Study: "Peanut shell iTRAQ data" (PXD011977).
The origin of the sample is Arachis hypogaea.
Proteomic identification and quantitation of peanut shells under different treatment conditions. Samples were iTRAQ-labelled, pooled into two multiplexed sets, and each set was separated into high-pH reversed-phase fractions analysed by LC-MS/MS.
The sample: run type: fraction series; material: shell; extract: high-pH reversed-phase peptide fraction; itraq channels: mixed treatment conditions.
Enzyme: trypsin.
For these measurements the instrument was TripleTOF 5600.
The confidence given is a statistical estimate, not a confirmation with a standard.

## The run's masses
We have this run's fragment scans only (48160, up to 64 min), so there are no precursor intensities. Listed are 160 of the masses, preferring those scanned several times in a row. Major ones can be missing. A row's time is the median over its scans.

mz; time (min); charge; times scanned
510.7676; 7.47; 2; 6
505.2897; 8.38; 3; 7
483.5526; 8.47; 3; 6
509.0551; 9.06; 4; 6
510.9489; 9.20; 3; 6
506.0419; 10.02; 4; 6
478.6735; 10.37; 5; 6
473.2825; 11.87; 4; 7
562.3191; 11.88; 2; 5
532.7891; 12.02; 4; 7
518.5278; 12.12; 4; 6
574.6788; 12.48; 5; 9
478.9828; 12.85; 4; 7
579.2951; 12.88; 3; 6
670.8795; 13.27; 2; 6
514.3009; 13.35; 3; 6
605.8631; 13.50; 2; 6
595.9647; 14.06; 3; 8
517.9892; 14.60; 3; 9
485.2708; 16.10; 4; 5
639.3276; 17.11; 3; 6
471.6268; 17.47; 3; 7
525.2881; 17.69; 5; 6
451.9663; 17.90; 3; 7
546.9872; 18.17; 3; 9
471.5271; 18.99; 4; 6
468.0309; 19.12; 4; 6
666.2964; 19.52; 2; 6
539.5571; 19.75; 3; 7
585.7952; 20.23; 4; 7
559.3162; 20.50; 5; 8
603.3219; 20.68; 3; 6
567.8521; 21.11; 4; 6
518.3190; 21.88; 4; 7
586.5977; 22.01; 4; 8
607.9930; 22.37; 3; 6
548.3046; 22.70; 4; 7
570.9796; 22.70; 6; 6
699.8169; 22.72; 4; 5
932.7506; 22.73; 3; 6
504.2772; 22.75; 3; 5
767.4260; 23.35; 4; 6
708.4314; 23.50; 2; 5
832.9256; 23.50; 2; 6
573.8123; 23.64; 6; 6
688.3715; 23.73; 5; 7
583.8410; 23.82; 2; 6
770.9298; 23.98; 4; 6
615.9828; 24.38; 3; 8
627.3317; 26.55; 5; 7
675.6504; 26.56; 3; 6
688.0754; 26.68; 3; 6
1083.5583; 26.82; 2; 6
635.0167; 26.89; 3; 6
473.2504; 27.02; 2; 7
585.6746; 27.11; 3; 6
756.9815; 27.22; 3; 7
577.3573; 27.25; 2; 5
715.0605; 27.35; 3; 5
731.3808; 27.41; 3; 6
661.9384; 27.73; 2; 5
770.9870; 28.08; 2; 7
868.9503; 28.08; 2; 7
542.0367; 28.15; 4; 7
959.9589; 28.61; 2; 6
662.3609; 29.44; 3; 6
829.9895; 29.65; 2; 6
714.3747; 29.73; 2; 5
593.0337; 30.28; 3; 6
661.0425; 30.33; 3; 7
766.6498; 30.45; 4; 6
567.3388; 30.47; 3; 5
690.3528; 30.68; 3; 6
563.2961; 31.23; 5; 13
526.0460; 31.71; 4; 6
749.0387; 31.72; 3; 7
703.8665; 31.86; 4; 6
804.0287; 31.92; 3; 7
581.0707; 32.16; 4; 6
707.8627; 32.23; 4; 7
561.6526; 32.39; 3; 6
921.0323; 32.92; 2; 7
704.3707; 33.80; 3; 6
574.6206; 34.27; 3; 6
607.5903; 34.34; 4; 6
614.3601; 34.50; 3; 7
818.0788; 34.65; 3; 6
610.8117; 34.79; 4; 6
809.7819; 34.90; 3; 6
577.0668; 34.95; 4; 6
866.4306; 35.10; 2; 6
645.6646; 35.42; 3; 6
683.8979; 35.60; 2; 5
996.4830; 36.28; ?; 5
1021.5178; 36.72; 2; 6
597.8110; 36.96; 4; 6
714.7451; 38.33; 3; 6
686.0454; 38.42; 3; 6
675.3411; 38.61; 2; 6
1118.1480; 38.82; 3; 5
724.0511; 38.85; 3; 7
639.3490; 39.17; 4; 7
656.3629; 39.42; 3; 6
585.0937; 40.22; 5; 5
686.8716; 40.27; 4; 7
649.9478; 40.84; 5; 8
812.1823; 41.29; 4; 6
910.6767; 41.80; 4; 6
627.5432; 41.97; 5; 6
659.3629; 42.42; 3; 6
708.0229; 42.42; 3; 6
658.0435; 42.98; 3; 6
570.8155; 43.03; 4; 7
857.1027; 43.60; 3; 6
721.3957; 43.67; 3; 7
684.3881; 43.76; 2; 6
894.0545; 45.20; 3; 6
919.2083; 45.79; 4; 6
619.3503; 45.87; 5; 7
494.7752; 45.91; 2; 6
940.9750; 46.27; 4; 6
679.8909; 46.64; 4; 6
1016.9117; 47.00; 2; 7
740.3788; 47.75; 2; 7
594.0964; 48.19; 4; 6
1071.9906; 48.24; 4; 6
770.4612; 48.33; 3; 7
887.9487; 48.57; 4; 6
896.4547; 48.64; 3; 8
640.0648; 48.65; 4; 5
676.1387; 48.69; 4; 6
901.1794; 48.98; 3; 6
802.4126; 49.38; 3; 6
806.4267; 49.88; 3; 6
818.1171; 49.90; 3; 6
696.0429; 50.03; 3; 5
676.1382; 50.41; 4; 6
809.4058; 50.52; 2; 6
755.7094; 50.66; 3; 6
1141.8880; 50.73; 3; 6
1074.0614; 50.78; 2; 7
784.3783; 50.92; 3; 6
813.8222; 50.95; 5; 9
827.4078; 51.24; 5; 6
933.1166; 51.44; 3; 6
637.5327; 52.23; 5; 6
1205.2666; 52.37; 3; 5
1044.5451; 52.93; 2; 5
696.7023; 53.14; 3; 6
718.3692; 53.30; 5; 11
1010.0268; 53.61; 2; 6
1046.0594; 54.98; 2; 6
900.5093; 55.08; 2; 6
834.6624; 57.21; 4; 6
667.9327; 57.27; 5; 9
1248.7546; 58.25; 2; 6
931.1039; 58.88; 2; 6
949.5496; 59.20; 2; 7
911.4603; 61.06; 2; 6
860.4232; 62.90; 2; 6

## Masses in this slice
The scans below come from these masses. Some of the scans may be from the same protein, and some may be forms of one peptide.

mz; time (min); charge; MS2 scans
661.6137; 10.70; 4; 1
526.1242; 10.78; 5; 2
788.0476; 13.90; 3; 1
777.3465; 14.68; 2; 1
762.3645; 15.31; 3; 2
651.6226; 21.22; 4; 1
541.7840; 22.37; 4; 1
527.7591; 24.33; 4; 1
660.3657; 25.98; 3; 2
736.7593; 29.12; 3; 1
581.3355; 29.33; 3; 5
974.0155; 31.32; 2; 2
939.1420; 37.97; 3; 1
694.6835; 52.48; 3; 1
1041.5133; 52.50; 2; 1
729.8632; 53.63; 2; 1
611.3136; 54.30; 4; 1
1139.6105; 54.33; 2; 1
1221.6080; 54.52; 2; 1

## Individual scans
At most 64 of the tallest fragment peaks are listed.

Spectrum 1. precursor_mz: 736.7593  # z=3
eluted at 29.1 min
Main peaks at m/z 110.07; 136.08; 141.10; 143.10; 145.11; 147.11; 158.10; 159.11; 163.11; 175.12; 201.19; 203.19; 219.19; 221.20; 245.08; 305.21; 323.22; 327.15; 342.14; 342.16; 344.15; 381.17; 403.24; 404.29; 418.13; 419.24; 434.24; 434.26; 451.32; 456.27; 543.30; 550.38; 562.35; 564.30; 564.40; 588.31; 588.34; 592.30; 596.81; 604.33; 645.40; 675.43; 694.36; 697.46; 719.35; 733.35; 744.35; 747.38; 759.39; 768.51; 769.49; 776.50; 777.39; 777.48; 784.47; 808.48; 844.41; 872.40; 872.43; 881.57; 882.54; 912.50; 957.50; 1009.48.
Hits:
#1 [iTRAQ8plex]-EPGPVQGGTTVIAFVK[iTRAQ8plex] - 99%
Protein: lactoylglutathione lyase (Ahy_A01g000788, A0A445EL39)
What each peak is:
b1 434.26
y1 451.32
b5 784.47
y3 697.46
y2 550.38
b6 912.50
y4 768.51
y5 881.57

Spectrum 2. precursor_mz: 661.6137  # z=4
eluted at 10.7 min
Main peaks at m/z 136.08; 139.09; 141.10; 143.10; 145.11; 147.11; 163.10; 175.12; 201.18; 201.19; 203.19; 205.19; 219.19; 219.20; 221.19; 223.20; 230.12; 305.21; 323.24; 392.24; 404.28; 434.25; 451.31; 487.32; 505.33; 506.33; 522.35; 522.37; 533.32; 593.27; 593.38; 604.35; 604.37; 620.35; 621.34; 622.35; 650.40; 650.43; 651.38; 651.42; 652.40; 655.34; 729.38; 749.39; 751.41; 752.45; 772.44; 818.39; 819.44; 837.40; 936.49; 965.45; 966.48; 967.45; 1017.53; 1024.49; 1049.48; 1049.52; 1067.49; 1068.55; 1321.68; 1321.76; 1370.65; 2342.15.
Hits:
#1 [iTRAQ8plex]-VEAPATTNVK[iTRAQ8plex]DEEEAK[iTRAQ8plex] - 90%
Protein: Protein TIC 40, chloroplastic (Ahy_B01g051547, A0A445AM53)
What each peak is:
y1 451.31
y2 522.35
b2 533.32
b3 604.37
y6 1024.49
y11++ 936.49
a2 505.33
b5 772.44
b1 404.28
y3 651.38

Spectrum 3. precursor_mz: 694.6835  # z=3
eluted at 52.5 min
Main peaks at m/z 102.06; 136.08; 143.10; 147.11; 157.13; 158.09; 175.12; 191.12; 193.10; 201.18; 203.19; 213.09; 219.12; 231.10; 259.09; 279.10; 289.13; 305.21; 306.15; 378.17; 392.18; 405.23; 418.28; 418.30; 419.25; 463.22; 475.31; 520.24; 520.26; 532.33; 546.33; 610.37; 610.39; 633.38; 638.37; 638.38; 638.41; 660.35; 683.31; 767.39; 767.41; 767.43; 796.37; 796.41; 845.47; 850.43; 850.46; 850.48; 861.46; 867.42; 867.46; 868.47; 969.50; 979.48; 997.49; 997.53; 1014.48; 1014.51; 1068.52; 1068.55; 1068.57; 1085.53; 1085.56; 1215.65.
Hits:
#1 [iTRAQ8plex]-LGYETEAFAIYDVMR - 99%
Protein: ATP-dependent Clp protease proteolytic subunit (Ahy_B01g053523, A0A445ARW4)
What each peak is:
b2 475.31
y5 683.31
y3 405.23
imm Y 136.08
y1 175.12
y8-NH3 997.49
y6 796.41
b1 418.30
b4 767.43
y2-NH3 289.13
b6 997.53
b5-H2O 850.46
y4 520.26
y9-NH3 1068.52
b5 868.47
b7 1068.55
b3 638.38
imm E 102.06
y7-NH3 850.43
ET-H2O internal 213.09
YD internal 279.10
ET internal 231.10
y8 1014.51
y1-NH3 158.09
y9 1085.56
AIYD internal 463.22
y2 306.15
y7 867.46
a3 610.39
b8 1215.65

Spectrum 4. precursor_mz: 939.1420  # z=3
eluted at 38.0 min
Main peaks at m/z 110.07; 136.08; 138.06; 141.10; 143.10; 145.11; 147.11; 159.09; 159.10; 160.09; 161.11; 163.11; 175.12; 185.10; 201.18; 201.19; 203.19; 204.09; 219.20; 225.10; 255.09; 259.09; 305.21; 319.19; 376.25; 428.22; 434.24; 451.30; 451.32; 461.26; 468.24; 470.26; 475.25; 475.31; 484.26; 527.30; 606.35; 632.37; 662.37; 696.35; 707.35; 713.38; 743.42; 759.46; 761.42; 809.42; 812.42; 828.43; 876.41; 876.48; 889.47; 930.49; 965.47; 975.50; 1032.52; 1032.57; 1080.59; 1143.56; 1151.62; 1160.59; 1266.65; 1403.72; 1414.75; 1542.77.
Hits:
#1 [iTRAQ8plex]-AVMHSHLADFELQGVDELSSVAR - 99%
Protein: Phytochrome (phyB, A0A109NWZ2)
What each peak is:
y7 761.42
b1 376.25
b11 1542.77
b9 1266.65
imm H 110.07
b3 606.35
intact tag 305.21
y11-NH3 1143.56
y6 632.37
b4 743.42
y11 1160.59
b7 1080.59
b2 475.31
b6++ 484.26
y10 1032.52
b6-H2O++ 475.25
b12++ 828.43
y9 975.50
b10++ 707.35
b8 1151.62

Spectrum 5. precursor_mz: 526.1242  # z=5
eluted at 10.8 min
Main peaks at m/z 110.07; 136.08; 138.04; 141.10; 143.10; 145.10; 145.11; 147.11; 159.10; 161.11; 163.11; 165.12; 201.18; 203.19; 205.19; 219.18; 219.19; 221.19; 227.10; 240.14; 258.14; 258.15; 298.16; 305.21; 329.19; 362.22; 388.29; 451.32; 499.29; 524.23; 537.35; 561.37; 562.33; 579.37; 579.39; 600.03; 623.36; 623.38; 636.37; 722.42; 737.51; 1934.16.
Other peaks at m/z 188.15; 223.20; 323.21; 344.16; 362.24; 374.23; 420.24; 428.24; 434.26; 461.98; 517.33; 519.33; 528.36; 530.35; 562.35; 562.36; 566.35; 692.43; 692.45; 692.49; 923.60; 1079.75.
Hits:
#1 [iTRAQ8plex]-K[iTRAQ8plex]LTK[iTRAQ8plex]PEMGHLQK[iTRAQ8plex] - 99%
Protein: Large ribosomal subunit protein uL3c (Ahy_A03g014243, A0A445DX93)
What each peak is:
imm H 110.07
y1 451.32
intact tag 305.21
b1 737.51
y2 579.37
b6+++ 537.35
b8+++ 600.03
b4+++ 461.98
y2-NH3 562.35
y3 692.45

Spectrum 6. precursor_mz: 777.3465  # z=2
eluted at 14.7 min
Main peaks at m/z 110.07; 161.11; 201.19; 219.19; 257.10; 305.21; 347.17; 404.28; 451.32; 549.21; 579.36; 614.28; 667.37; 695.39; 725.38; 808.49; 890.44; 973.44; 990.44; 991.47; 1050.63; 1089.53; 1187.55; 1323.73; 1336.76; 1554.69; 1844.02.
Hits: no confident match

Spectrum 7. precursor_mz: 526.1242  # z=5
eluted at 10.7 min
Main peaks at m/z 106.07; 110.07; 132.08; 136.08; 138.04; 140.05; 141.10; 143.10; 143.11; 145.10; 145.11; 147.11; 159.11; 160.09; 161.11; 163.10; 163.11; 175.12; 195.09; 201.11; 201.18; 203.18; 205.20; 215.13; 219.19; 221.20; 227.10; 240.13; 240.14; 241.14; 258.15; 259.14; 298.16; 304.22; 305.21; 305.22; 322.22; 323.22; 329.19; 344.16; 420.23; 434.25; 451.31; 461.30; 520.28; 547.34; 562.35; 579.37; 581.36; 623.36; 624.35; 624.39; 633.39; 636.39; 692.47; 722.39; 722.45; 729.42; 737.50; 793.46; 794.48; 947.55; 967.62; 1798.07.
The same precursor as scan 5 and at about the same time. The peaks in common include that scan's b1, y1 and y2.
Hits:
#1 [iTRAQ8plex]-K[iTRAQ8plex]LTK[iTRAQ8plex]PEMGHLQK[iTRAQ8plex] - 90%
Protein: Large ribosomal subunit protein uL3c (Ahy_A03g014243, A0A445DX93)
What each peak is:
y1 451.31
imm H 110.07
b1 737.50
y2 579.37
b8 1798.07
intact tag 305.21
b4++ 692.47

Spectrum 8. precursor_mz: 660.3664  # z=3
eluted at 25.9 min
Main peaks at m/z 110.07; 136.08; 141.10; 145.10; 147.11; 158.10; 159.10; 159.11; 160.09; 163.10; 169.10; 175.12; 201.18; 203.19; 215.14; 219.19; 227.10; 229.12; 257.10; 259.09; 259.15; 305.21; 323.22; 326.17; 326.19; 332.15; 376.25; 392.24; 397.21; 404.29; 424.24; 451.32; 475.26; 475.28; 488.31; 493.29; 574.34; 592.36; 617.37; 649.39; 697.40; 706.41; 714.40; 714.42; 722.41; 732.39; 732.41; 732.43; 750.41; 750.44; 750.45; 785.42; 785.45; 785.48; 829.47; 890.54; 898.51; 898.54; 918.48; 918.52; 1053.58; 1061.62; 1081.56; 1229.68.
Hits:
#1 [iTRAQ8plex]-STVGTPAYIAPEVLTR - 99%
Protein: non-specific serine/threonine protein kinase (Ahy_B07g086170, A0A444Y946)
What each peak is:
y7 785.45
y6 714.42
b7 918.52
b5 750.44
PEV internal 326.17
b4 649.39
b2 493.29
y8 898.54
b3 592.36
b1 392.24
b5-H2O 732.41
y4 488.31
y1 175.12
b6-H2O 829.47
y15-H2O++ 785.42
APEV internal 397.21
b2-H2O 475.28
y5 617.37
b3-H2O 574.34
y11 1229.68

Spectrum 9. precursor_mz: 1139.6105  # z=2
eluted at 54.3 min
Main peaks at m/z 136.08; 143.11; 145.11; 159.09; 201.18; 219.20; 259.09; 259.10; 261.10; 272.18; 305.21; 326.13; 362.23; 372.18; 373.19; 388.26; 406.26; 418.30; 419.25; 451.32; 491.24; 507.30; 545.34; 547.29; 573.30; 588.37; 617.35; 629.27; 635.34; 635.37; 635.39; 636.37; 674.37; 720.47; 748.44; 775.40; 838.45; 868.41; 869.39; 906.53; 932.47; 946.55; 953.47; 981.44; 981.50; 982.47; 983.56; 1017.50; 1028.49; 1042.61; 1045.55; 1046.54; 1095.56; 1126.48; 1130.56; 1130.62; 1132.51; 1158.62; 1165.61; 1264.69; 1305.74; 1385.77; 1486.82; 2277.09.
Hits:
#1 [iTRAQ8plex]-TTQLPQFILEEEIGSLR - 99%
Protein: RNA helicase (Ahy_A02g005704, A0A445E7Q7)
What each peak is:
b4 748.44
prec-H2O++ 1130.62
y5 545.34
b3-H2O 617.35
b2 507.30
y9 1045.55
b1 406.26
b3 635.37
y8 932.47
y10 1158.62
y6 674.37

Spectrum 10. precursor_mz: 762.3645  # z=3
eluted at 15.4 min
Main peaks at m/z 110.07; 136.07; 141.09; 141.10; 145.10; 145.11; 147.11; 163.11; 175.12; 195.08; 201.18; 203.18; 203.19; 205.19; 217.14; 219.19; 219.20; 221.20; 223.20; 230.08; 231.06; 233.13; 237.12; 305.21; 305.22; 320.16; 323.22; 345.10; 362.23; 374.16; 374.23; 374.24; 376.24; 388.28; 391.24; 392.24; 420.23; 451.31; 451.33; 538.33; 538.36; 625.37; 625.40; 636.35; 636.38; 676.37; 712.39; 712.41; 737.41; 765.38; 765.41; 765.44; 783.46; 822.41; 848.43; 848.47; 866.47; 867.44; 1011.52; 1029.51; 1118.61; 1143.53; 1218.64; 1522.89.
Hits:
#1 [iTRAQ8plex]-SPFETYNDDEASSSK[iTRAQ8plex] - 99%
Protein: Protein TIC 40, chloroplastic (Ahy_B01g051547, A0A445AM53)
What each peak is:
b1 392.24
y1 451.31
y4 712.41
imm Y 136.07
intact tag 305.21
b5 866.47
b5-H2O 848.43
b4 765.41
b6 1029.51
y5 783.46
b3 636.38
y5-H2O 765.44
y3 625.37
a4 737.41
b6-H2O 1011.52
NDD internal 345.10

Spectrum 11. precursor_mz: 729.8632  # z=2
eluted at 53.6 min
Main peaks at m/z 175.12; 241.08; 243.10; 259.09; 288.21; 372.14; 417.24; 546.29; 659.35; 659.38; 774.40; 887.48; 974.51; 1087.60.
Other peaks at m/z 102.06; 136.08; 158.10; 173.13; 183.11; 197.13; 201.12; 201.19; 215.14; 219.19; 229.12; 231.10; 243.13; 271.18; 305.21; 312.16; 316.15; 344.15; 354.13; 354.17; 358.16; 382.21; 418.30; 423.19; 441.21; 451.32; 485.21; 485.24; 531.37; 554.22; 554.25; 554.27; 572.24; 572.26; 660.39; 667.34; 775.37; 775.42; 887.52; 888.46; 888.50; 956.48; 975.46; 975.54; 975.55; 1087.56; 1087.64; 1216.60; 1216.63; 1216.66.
Hits:
#1 [Acetyl]-AEELSLDLEELR - 99%
Protein: Calcyclin-binding protein (Ahy_B04g070777, A0A444ZJ15)
What each peak is:
y8 974.51
y6 774.40
b3 372.14
b2 243.10
EE internal 259.09
y5 659.38
y9 1087.60
y7 887.48
y1 175.12
y2 288.21
y4 546.29
y3 417.24
LS internal 201.12
b5-H2O 554.25
SLD internal 316.15
LS-CO internal 173.13
b5 572.26
y10 1216.63
EL internal 243.13
EE-CO internal 231.10
a3 344.15
b6-H2O 667.34
LS-H2O internal 183.11
y1-NH3 158.10
b3-H2O 354.13
DLE internal 358.16

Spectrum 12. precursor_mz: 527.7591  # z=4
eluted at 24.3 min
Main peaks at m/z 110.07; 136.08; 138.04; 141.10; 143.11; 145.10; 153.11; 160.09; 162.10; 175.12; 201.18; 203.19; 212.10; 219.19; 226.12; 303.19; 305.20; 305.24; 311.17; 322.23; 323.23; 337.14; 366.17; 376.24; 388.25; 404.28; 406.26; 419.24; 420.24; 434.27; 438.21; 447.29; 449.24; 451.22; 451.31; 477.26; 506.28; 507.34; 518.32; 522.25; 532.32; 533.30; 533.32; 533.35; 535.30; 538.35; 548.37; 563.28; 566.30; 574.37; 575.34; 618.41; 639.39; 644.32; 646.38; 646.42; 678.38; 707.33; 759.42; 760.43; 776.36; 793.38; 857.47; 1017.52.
Hits:
#1 [iTRAQ8plex]-AAAGAPNVLGDC[Carbamidomethyl]PFC[Carbamidomethyl]QR - 90%
Protein: Glutathione S-transferase (Ahy_B09g099553, A0A444XU46)
What each peak is:
y5 707.33
b5 646.38
b2 447.29
b4 575.34
b1 376.24
b7 857.47
b3 518.32

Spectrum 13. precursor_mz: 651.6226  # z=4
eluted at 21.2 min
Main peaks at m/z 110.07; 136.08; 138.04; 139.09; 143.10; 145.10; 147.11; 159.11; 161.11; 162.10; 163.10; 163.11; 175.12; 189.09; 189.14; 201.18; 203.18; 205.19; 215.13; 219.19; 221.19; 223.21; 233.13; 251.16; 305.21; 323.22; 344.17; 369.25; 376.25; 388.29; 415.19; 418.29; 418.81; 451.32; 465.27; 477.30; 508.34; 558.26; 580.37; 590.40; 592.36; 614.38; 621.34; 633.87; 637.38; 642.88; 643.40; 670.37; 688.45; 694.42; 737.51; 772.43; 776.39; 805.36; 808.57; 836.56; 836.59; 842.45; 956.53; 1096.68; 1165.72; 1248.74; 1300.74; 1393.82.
Hits:
#1 [iTRAQ8plex]-K[iTRAQ8plex]VPYSTHLINFDEK[iTRAQ8plex] - 40%
#2 something else - 60%
Protein: Glutathione S-transferase (Ahy_B09g099553, A0A444XU46), if the peptide is right
What each peak is:
imm H 110.07
y1 451.32
b1 737.51
intact tag 305.21
b1++ 369.25
a2 808.57
b6-H2O++ 633.87
y4 842.45
b4 1096.68
THLI internal 465.27
b6++ 642.88
b5-H2O 1165.72
b5++ 592.36
b2 836.59

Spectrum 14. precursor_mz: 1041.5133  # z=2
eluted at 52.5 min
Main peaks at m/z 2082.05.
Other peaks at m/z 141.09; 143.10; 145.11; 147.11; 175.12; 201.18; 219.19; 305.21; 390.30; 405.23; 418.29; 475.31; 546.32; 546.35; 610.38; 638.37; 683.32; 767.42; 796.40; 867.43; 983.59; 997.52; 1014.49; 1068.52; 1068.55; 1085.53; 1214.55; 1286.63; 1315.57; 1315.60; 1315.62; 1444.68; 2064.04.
The same neutral mass as scan 3, at another charge and at about the same time. Shared peaks include that scan's b4, b6, b7, y1, y3, y5, y6 and y8.
Hits:
#1 [iTRAQ8plex]-LGYETEAFAIYDVMR - 99%
Protein: ATP-dependent Clp protease proteolytic subunit (Ahy_B01g053523, A0A445ARW4)
What each peak is:
prec 2082.05
b1 418.29
y3 405.23
y1 175.12
b2 475.31
intact tag 305.21
b3 638.37
y7 867.43
y5 683.32
b6 997.52
y9 1085.53
b4 767.42
y12 1444.68
a1 390.30
y6 796.40
y11 1315.62
y8 1014.49
b7 1068.55
a3 610.38
y9-NH3 1068.52
b9 1286.63

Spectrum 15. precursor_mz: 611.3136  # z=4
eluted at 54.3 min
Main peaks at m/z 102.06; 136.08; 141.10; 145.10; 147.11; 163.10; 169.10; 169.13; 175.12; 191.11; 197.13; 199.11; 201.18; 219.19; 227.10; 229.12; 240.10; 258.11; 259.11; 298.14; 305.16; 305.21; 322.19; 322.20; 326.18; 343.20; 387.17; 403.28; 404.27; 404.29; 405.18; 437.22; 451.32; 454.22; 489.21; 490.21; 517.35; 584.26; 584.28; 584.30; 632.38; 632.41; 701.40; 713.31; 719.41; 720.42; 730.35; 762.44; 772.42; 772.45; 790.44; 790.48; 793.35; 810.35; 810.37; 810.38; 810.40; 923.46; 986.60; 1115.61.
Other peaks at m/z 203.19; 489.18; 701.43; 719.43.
Hits:
#1 [iTRAQ8plex]-VLDSAPVEQFEIPEFDFR - 99%
Protein: Anthranilate phosphoribosyltransferase (Ahy_B03g062816, A0A444ZVD6)
What each peak is:
y2 322.19
b1 404.27
b3 632.38
b4-H2O 701.40
y5 713.31
b5-H2O 772.45
EQF internal 405.18
intact tag 305.21
y4 584.28
b8 1115.61
y6 810.38
y2-NH3 305.16
EQF-H2O internal 387.17
b7 986.60
y7 923.46
y3 437.22
y6-NH3 793.35
b4 719.43

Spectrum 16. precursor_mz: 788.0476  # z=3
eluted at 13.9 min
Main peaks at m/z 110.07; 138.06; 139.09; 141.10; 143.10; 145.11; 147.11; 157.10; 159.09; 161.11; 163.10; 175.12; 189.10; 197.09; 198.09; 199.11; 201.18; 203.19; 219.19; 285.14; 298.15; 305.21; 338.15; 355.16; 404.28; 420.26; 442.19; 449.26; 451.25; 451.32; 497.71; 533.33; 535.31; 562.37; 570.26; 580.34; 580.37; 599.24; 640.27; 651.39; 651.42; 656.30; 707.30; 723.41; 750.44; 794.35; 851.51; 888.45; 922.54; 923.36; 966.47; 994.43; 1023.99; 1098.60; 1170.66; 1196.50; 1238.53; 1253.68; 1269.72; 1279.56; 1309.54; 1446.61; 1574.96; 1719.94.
Hits:
#1 [Acetyl]-ATTPEQSQSHEAMATVAEK[iTRAQ8plex] - 99%
Protein: Peroxygenase (Ahy_A06g027550, A0A445CP56)
What each peak is:
y1 451.32
y3 651.39
b2-H2O 197.09
y2 580.37
imm H 110.07
PEQ internal 355.16
y5 851.51
y16++ 1023.99
b11 1238.53
y6 922.54
y9 1253.68
y15-H2O++ 966.47
PEQS internal 442.19
b12 1309.54
intact tag 305.21

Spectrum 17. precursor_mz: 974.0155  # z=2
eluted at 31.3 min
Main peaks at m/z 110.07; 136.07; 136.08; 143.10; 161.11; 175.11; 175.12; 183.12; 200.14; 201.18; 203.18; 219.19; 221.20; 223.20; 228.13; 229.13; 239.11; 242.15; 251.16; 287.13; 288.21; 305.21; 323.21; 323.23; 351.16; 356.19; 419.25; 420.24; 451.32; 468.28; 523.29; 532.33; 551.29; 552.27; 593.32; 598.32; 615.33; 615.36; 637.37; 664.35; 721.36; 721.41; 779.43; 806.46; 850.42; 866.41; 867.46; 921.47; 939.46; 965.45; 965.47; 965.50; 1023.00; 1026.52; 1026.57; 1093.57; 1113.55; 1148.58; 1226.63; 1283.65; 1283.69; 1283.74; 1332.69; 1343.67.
Hits:
#1 [iTRAQ8plex]-DMLGISPQSVPTLER - 90%
Protein: Phytochrome (phyB, A0A109NWZ2)
What each peak is:
b1 420.24
b3 664.35
y1 175.12
y9 1026.57
prec-NH3++ 965.50
y12 1283.69
b2 551.29
y5-NH3 598.32
y2-NH3 287.13
a2 523.29
b10 1332.69
y5 615.36

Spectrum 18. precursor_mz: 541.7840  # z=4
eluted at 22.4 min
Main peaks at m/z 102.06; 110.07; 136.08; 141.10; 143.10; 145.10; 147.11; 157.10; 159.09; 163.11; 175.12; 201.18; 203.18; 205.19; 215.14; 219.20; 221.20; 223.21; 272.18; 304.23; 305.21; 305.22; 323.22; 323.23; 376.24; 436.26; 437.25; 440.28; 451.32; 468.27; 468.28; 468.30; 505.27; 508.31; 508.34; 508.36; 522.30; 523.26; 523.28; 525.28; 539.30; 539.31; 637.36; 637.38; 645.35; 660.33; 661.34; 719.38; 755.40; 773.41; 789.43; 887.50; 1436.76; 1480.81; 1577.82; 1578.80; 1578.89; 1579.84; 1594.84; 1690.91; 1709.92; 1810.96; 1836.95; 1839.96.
Hits:
#1 [iTRAQ8plex]-YAPSPDGWVEIHVHPR - 35%
#2 something else - 65%
Protein: Phytochrome (phyB, A0A109NWZ2), if the peptide is right
What each peak is:
imm H 110.07
intact tag 305.22
b2 539.31
b1 468.28
y4 508.31
imm Y 136.08
y5 645.35
y2 272.18
imm E 102.06
y7 887.50
imm W 159.09
y1 175.12

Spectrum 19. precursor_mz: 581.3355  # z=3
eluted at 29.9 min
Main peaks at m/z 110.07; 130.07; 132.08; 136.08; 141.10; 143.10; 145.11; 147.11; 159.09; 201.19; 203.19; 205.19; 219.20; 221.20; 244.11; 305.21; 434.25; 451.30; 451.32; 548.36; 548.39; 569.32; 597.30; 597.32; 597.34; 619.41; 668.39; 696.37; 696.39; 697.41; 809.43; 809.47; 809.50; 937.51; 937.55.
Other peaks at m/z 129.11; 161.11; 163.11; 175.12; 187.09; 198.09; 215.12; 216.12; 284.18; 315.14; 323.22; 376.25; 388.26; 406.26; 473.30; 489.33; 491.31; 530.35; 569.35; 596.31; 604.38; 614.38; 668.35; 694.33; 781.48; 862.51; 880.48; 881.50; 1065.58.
Hits:
#1 [iTRAQ8plex]-EYVIAGWAPK[iTRAQ8plex] - 99%
Protein: Glutathione S-transferase (Ahy_B09g099553, A0A444XU46)
What each peak is:
y2 548.36
imm W 159.09
b1 434.25
b3 696.39
b2 597.32
y1 451.32
a2 569.32
imm Y 136.08
intact tag 305.21
b4 809.47
b6 937.55
y3 619.41
a3 668.39
AGW internal 315.14
a4 781.48
y5 862.51
a1 406.26

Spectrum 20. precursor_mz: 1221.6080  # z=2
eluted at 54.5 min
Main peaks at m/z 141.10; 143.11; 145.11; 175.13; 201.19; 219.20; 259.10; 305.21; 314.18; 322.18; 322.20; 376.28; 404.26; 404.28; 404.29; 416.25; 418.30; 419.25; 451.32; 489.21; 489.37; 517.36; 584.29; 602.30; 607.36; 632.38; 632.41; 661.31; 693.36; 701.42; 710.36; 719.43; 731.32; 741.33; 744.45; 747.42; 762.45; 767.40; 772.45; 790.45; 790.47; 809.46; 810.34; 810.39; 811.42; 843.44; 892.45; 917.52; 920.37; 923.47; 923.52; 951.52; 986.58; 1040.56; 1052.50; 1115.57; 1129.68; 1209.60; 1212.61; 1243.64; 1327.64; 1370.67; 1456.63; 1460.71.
The same neutral mass as scan 15, at another charge and at about the same time. The peaks in common include that scan's b1, b4, b7, y2, y4, y6 and y7.
Hits:
#1 [iTRAQ8plex]-VLDSAPVEQFEIPEFDFR - 99%
Protein: Anthranilate phosphoribosyltransferase (Ahy_B03g062816, A0A444ZVD6)
What each peak is:
b1 404.28
y2 322.18
y6 810.39
y7 923.47
b2 517.36
y10 1327.64
b5 790.47
b4 719.43
y8 1052.50
b4-H2O 701.42
a1 376.28
y4 584.29
b5-H2O 772.45
a2 489.37
b7 986.58
prec-H2O++ 1212.61

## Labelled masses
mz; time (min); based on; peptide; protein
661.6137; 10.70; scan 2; [iTRAQ8plex]-VEAPATTNVK[iTRAQ8plex]DEEEAK[iTRAQ8plex]; Protein TIC 40, chloroplastic (A0A445AM53)
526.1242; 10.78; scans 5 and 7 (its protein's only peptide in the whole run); [iTRAQ8plex]-K[iTRAQ8plex]LTK[iTRAQ8plex]PEMGHLQK[iTRAQ8plex]; Large ribosomal subunit protein uL3c (A0A445DX93) (rests on one peptide)
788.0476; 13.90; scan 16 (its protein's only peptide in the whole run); [Acetyl]-ATTPEQSQSHEAMATVAEK[iTRAQ8plex]; Peroxygenase (A0A445CP56) (rests on one peptide)
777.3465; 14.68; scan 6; unlabelled; -
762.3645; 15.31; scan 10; [iTRAQ8plex]-SPFETYNDDEASSSK[iTRAQ8plex]; Protein TIC 40, chloroplastic (A0A445AM53)
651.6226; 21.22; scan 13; [iTRAQ8plex]-K[iTRAQ8plex]VPYSTHLINFDEK[iTRAQ8plex] (only a guess); Glutathione S-transferase (A0A444XU46), if the peptide is right
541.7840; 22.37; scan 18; [iTRAQ8plex]-YAPSPDGWVEIHVHPR (only a guess); phyB, if the peptide is right
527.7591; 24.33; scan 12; [iTRAQ8plex]-AAAGAPNVLGDC[Carbamidomethyl]PFC[Carbamidomethyl]QR; Glutathione S-transferase (A0A444XU46)
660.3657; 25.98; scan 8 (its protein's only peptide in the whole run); [iTRAQ8plex]-STVGTPAYIAPEVLTR; non-specific serine/threonine protein kinase (A0A444Y946) (rests on one peptide)
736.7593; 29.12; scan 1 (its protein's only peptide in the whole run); [iTRAQ8plex]-EPGPVQGGTTVIAFVK[iTRAQ8plex]; lactoylglutathione lyase (A0A445EL39) (rests on one peptide)
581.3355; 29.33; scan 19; [iTRAQ8plex]-EYVIAGWAPK[iTRAQ8plex]; Glutathione S-transferase (A0A444XU46)
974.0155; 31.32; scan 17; [iTRAQ8plex]-DMLGISPQSVPTLER; phyB
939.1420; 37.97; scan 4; [iTRAQ8plex]-AVMHSHLADFELQGVDELSSVAR; phyB
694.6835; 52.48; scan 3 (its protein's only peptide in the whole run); [iTRAQ8plex]-LGYETEAFAIYDVMR; ATP-dependent Clp protease proteolytic subunit (A0A445ARW4) (rests on one peptide)
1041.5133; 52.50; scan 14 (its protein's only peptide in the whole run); [iTRAQ8plex]-LGYETEAFAIYDVMR; ATP-dependent Clp protease proteolytic subunit (A0A445ARW4) (rests on one peptide)
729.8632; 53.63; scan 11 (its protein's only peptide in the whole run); [Acetyl]-AEELSLDLEELR; Calcyclin-binding protein (A0A444ZJ15) (rests on one peptide)
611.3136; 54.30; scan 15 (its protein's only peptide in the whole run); [iTRAQ8plex]-VLDSAPVEQFEIPEFDFR; Anthranilate phosphoribosyltransferase (A0A444ZVD6) (rests on one peptide)
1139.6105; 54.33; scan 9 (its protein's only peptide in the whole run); [iTRAQ8plex]-TTQLPQFILEEEIGSLR; RNA helicase (A0A445E7Q7) (rests on one peptide)
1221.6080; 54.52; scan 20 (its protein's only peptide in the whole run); [iTRAQ8plex]-VLDSAPVEQFEIPEFDFR; Anthranilate phosphoribosyltransferase (A0A444ZVD6) (rests on one peptide)

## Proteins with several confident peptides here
- Scans 2 and 10: 2 peptides of Protein TIC 40, chloroplastic (Ahy_B01g051547, A0A445AM53). These scans cover residues 219-234 and 254-268 of its 432 residues.
- Scans 4 and 17: 2 peptides of Phytochrome (phyB, A0A109NWZ2). These scans cover residues 130-144 and 621-643 of its 1151 residues. Scan 18 may belong here too.
- Scans 12 and 19: 2 peptides of Glutathione S-transferase (Ahy_B09g099553, A0A444XU46). These scans cover residues 9-25 and 200-209 of its 212 residues. Scan 13 may belong here too.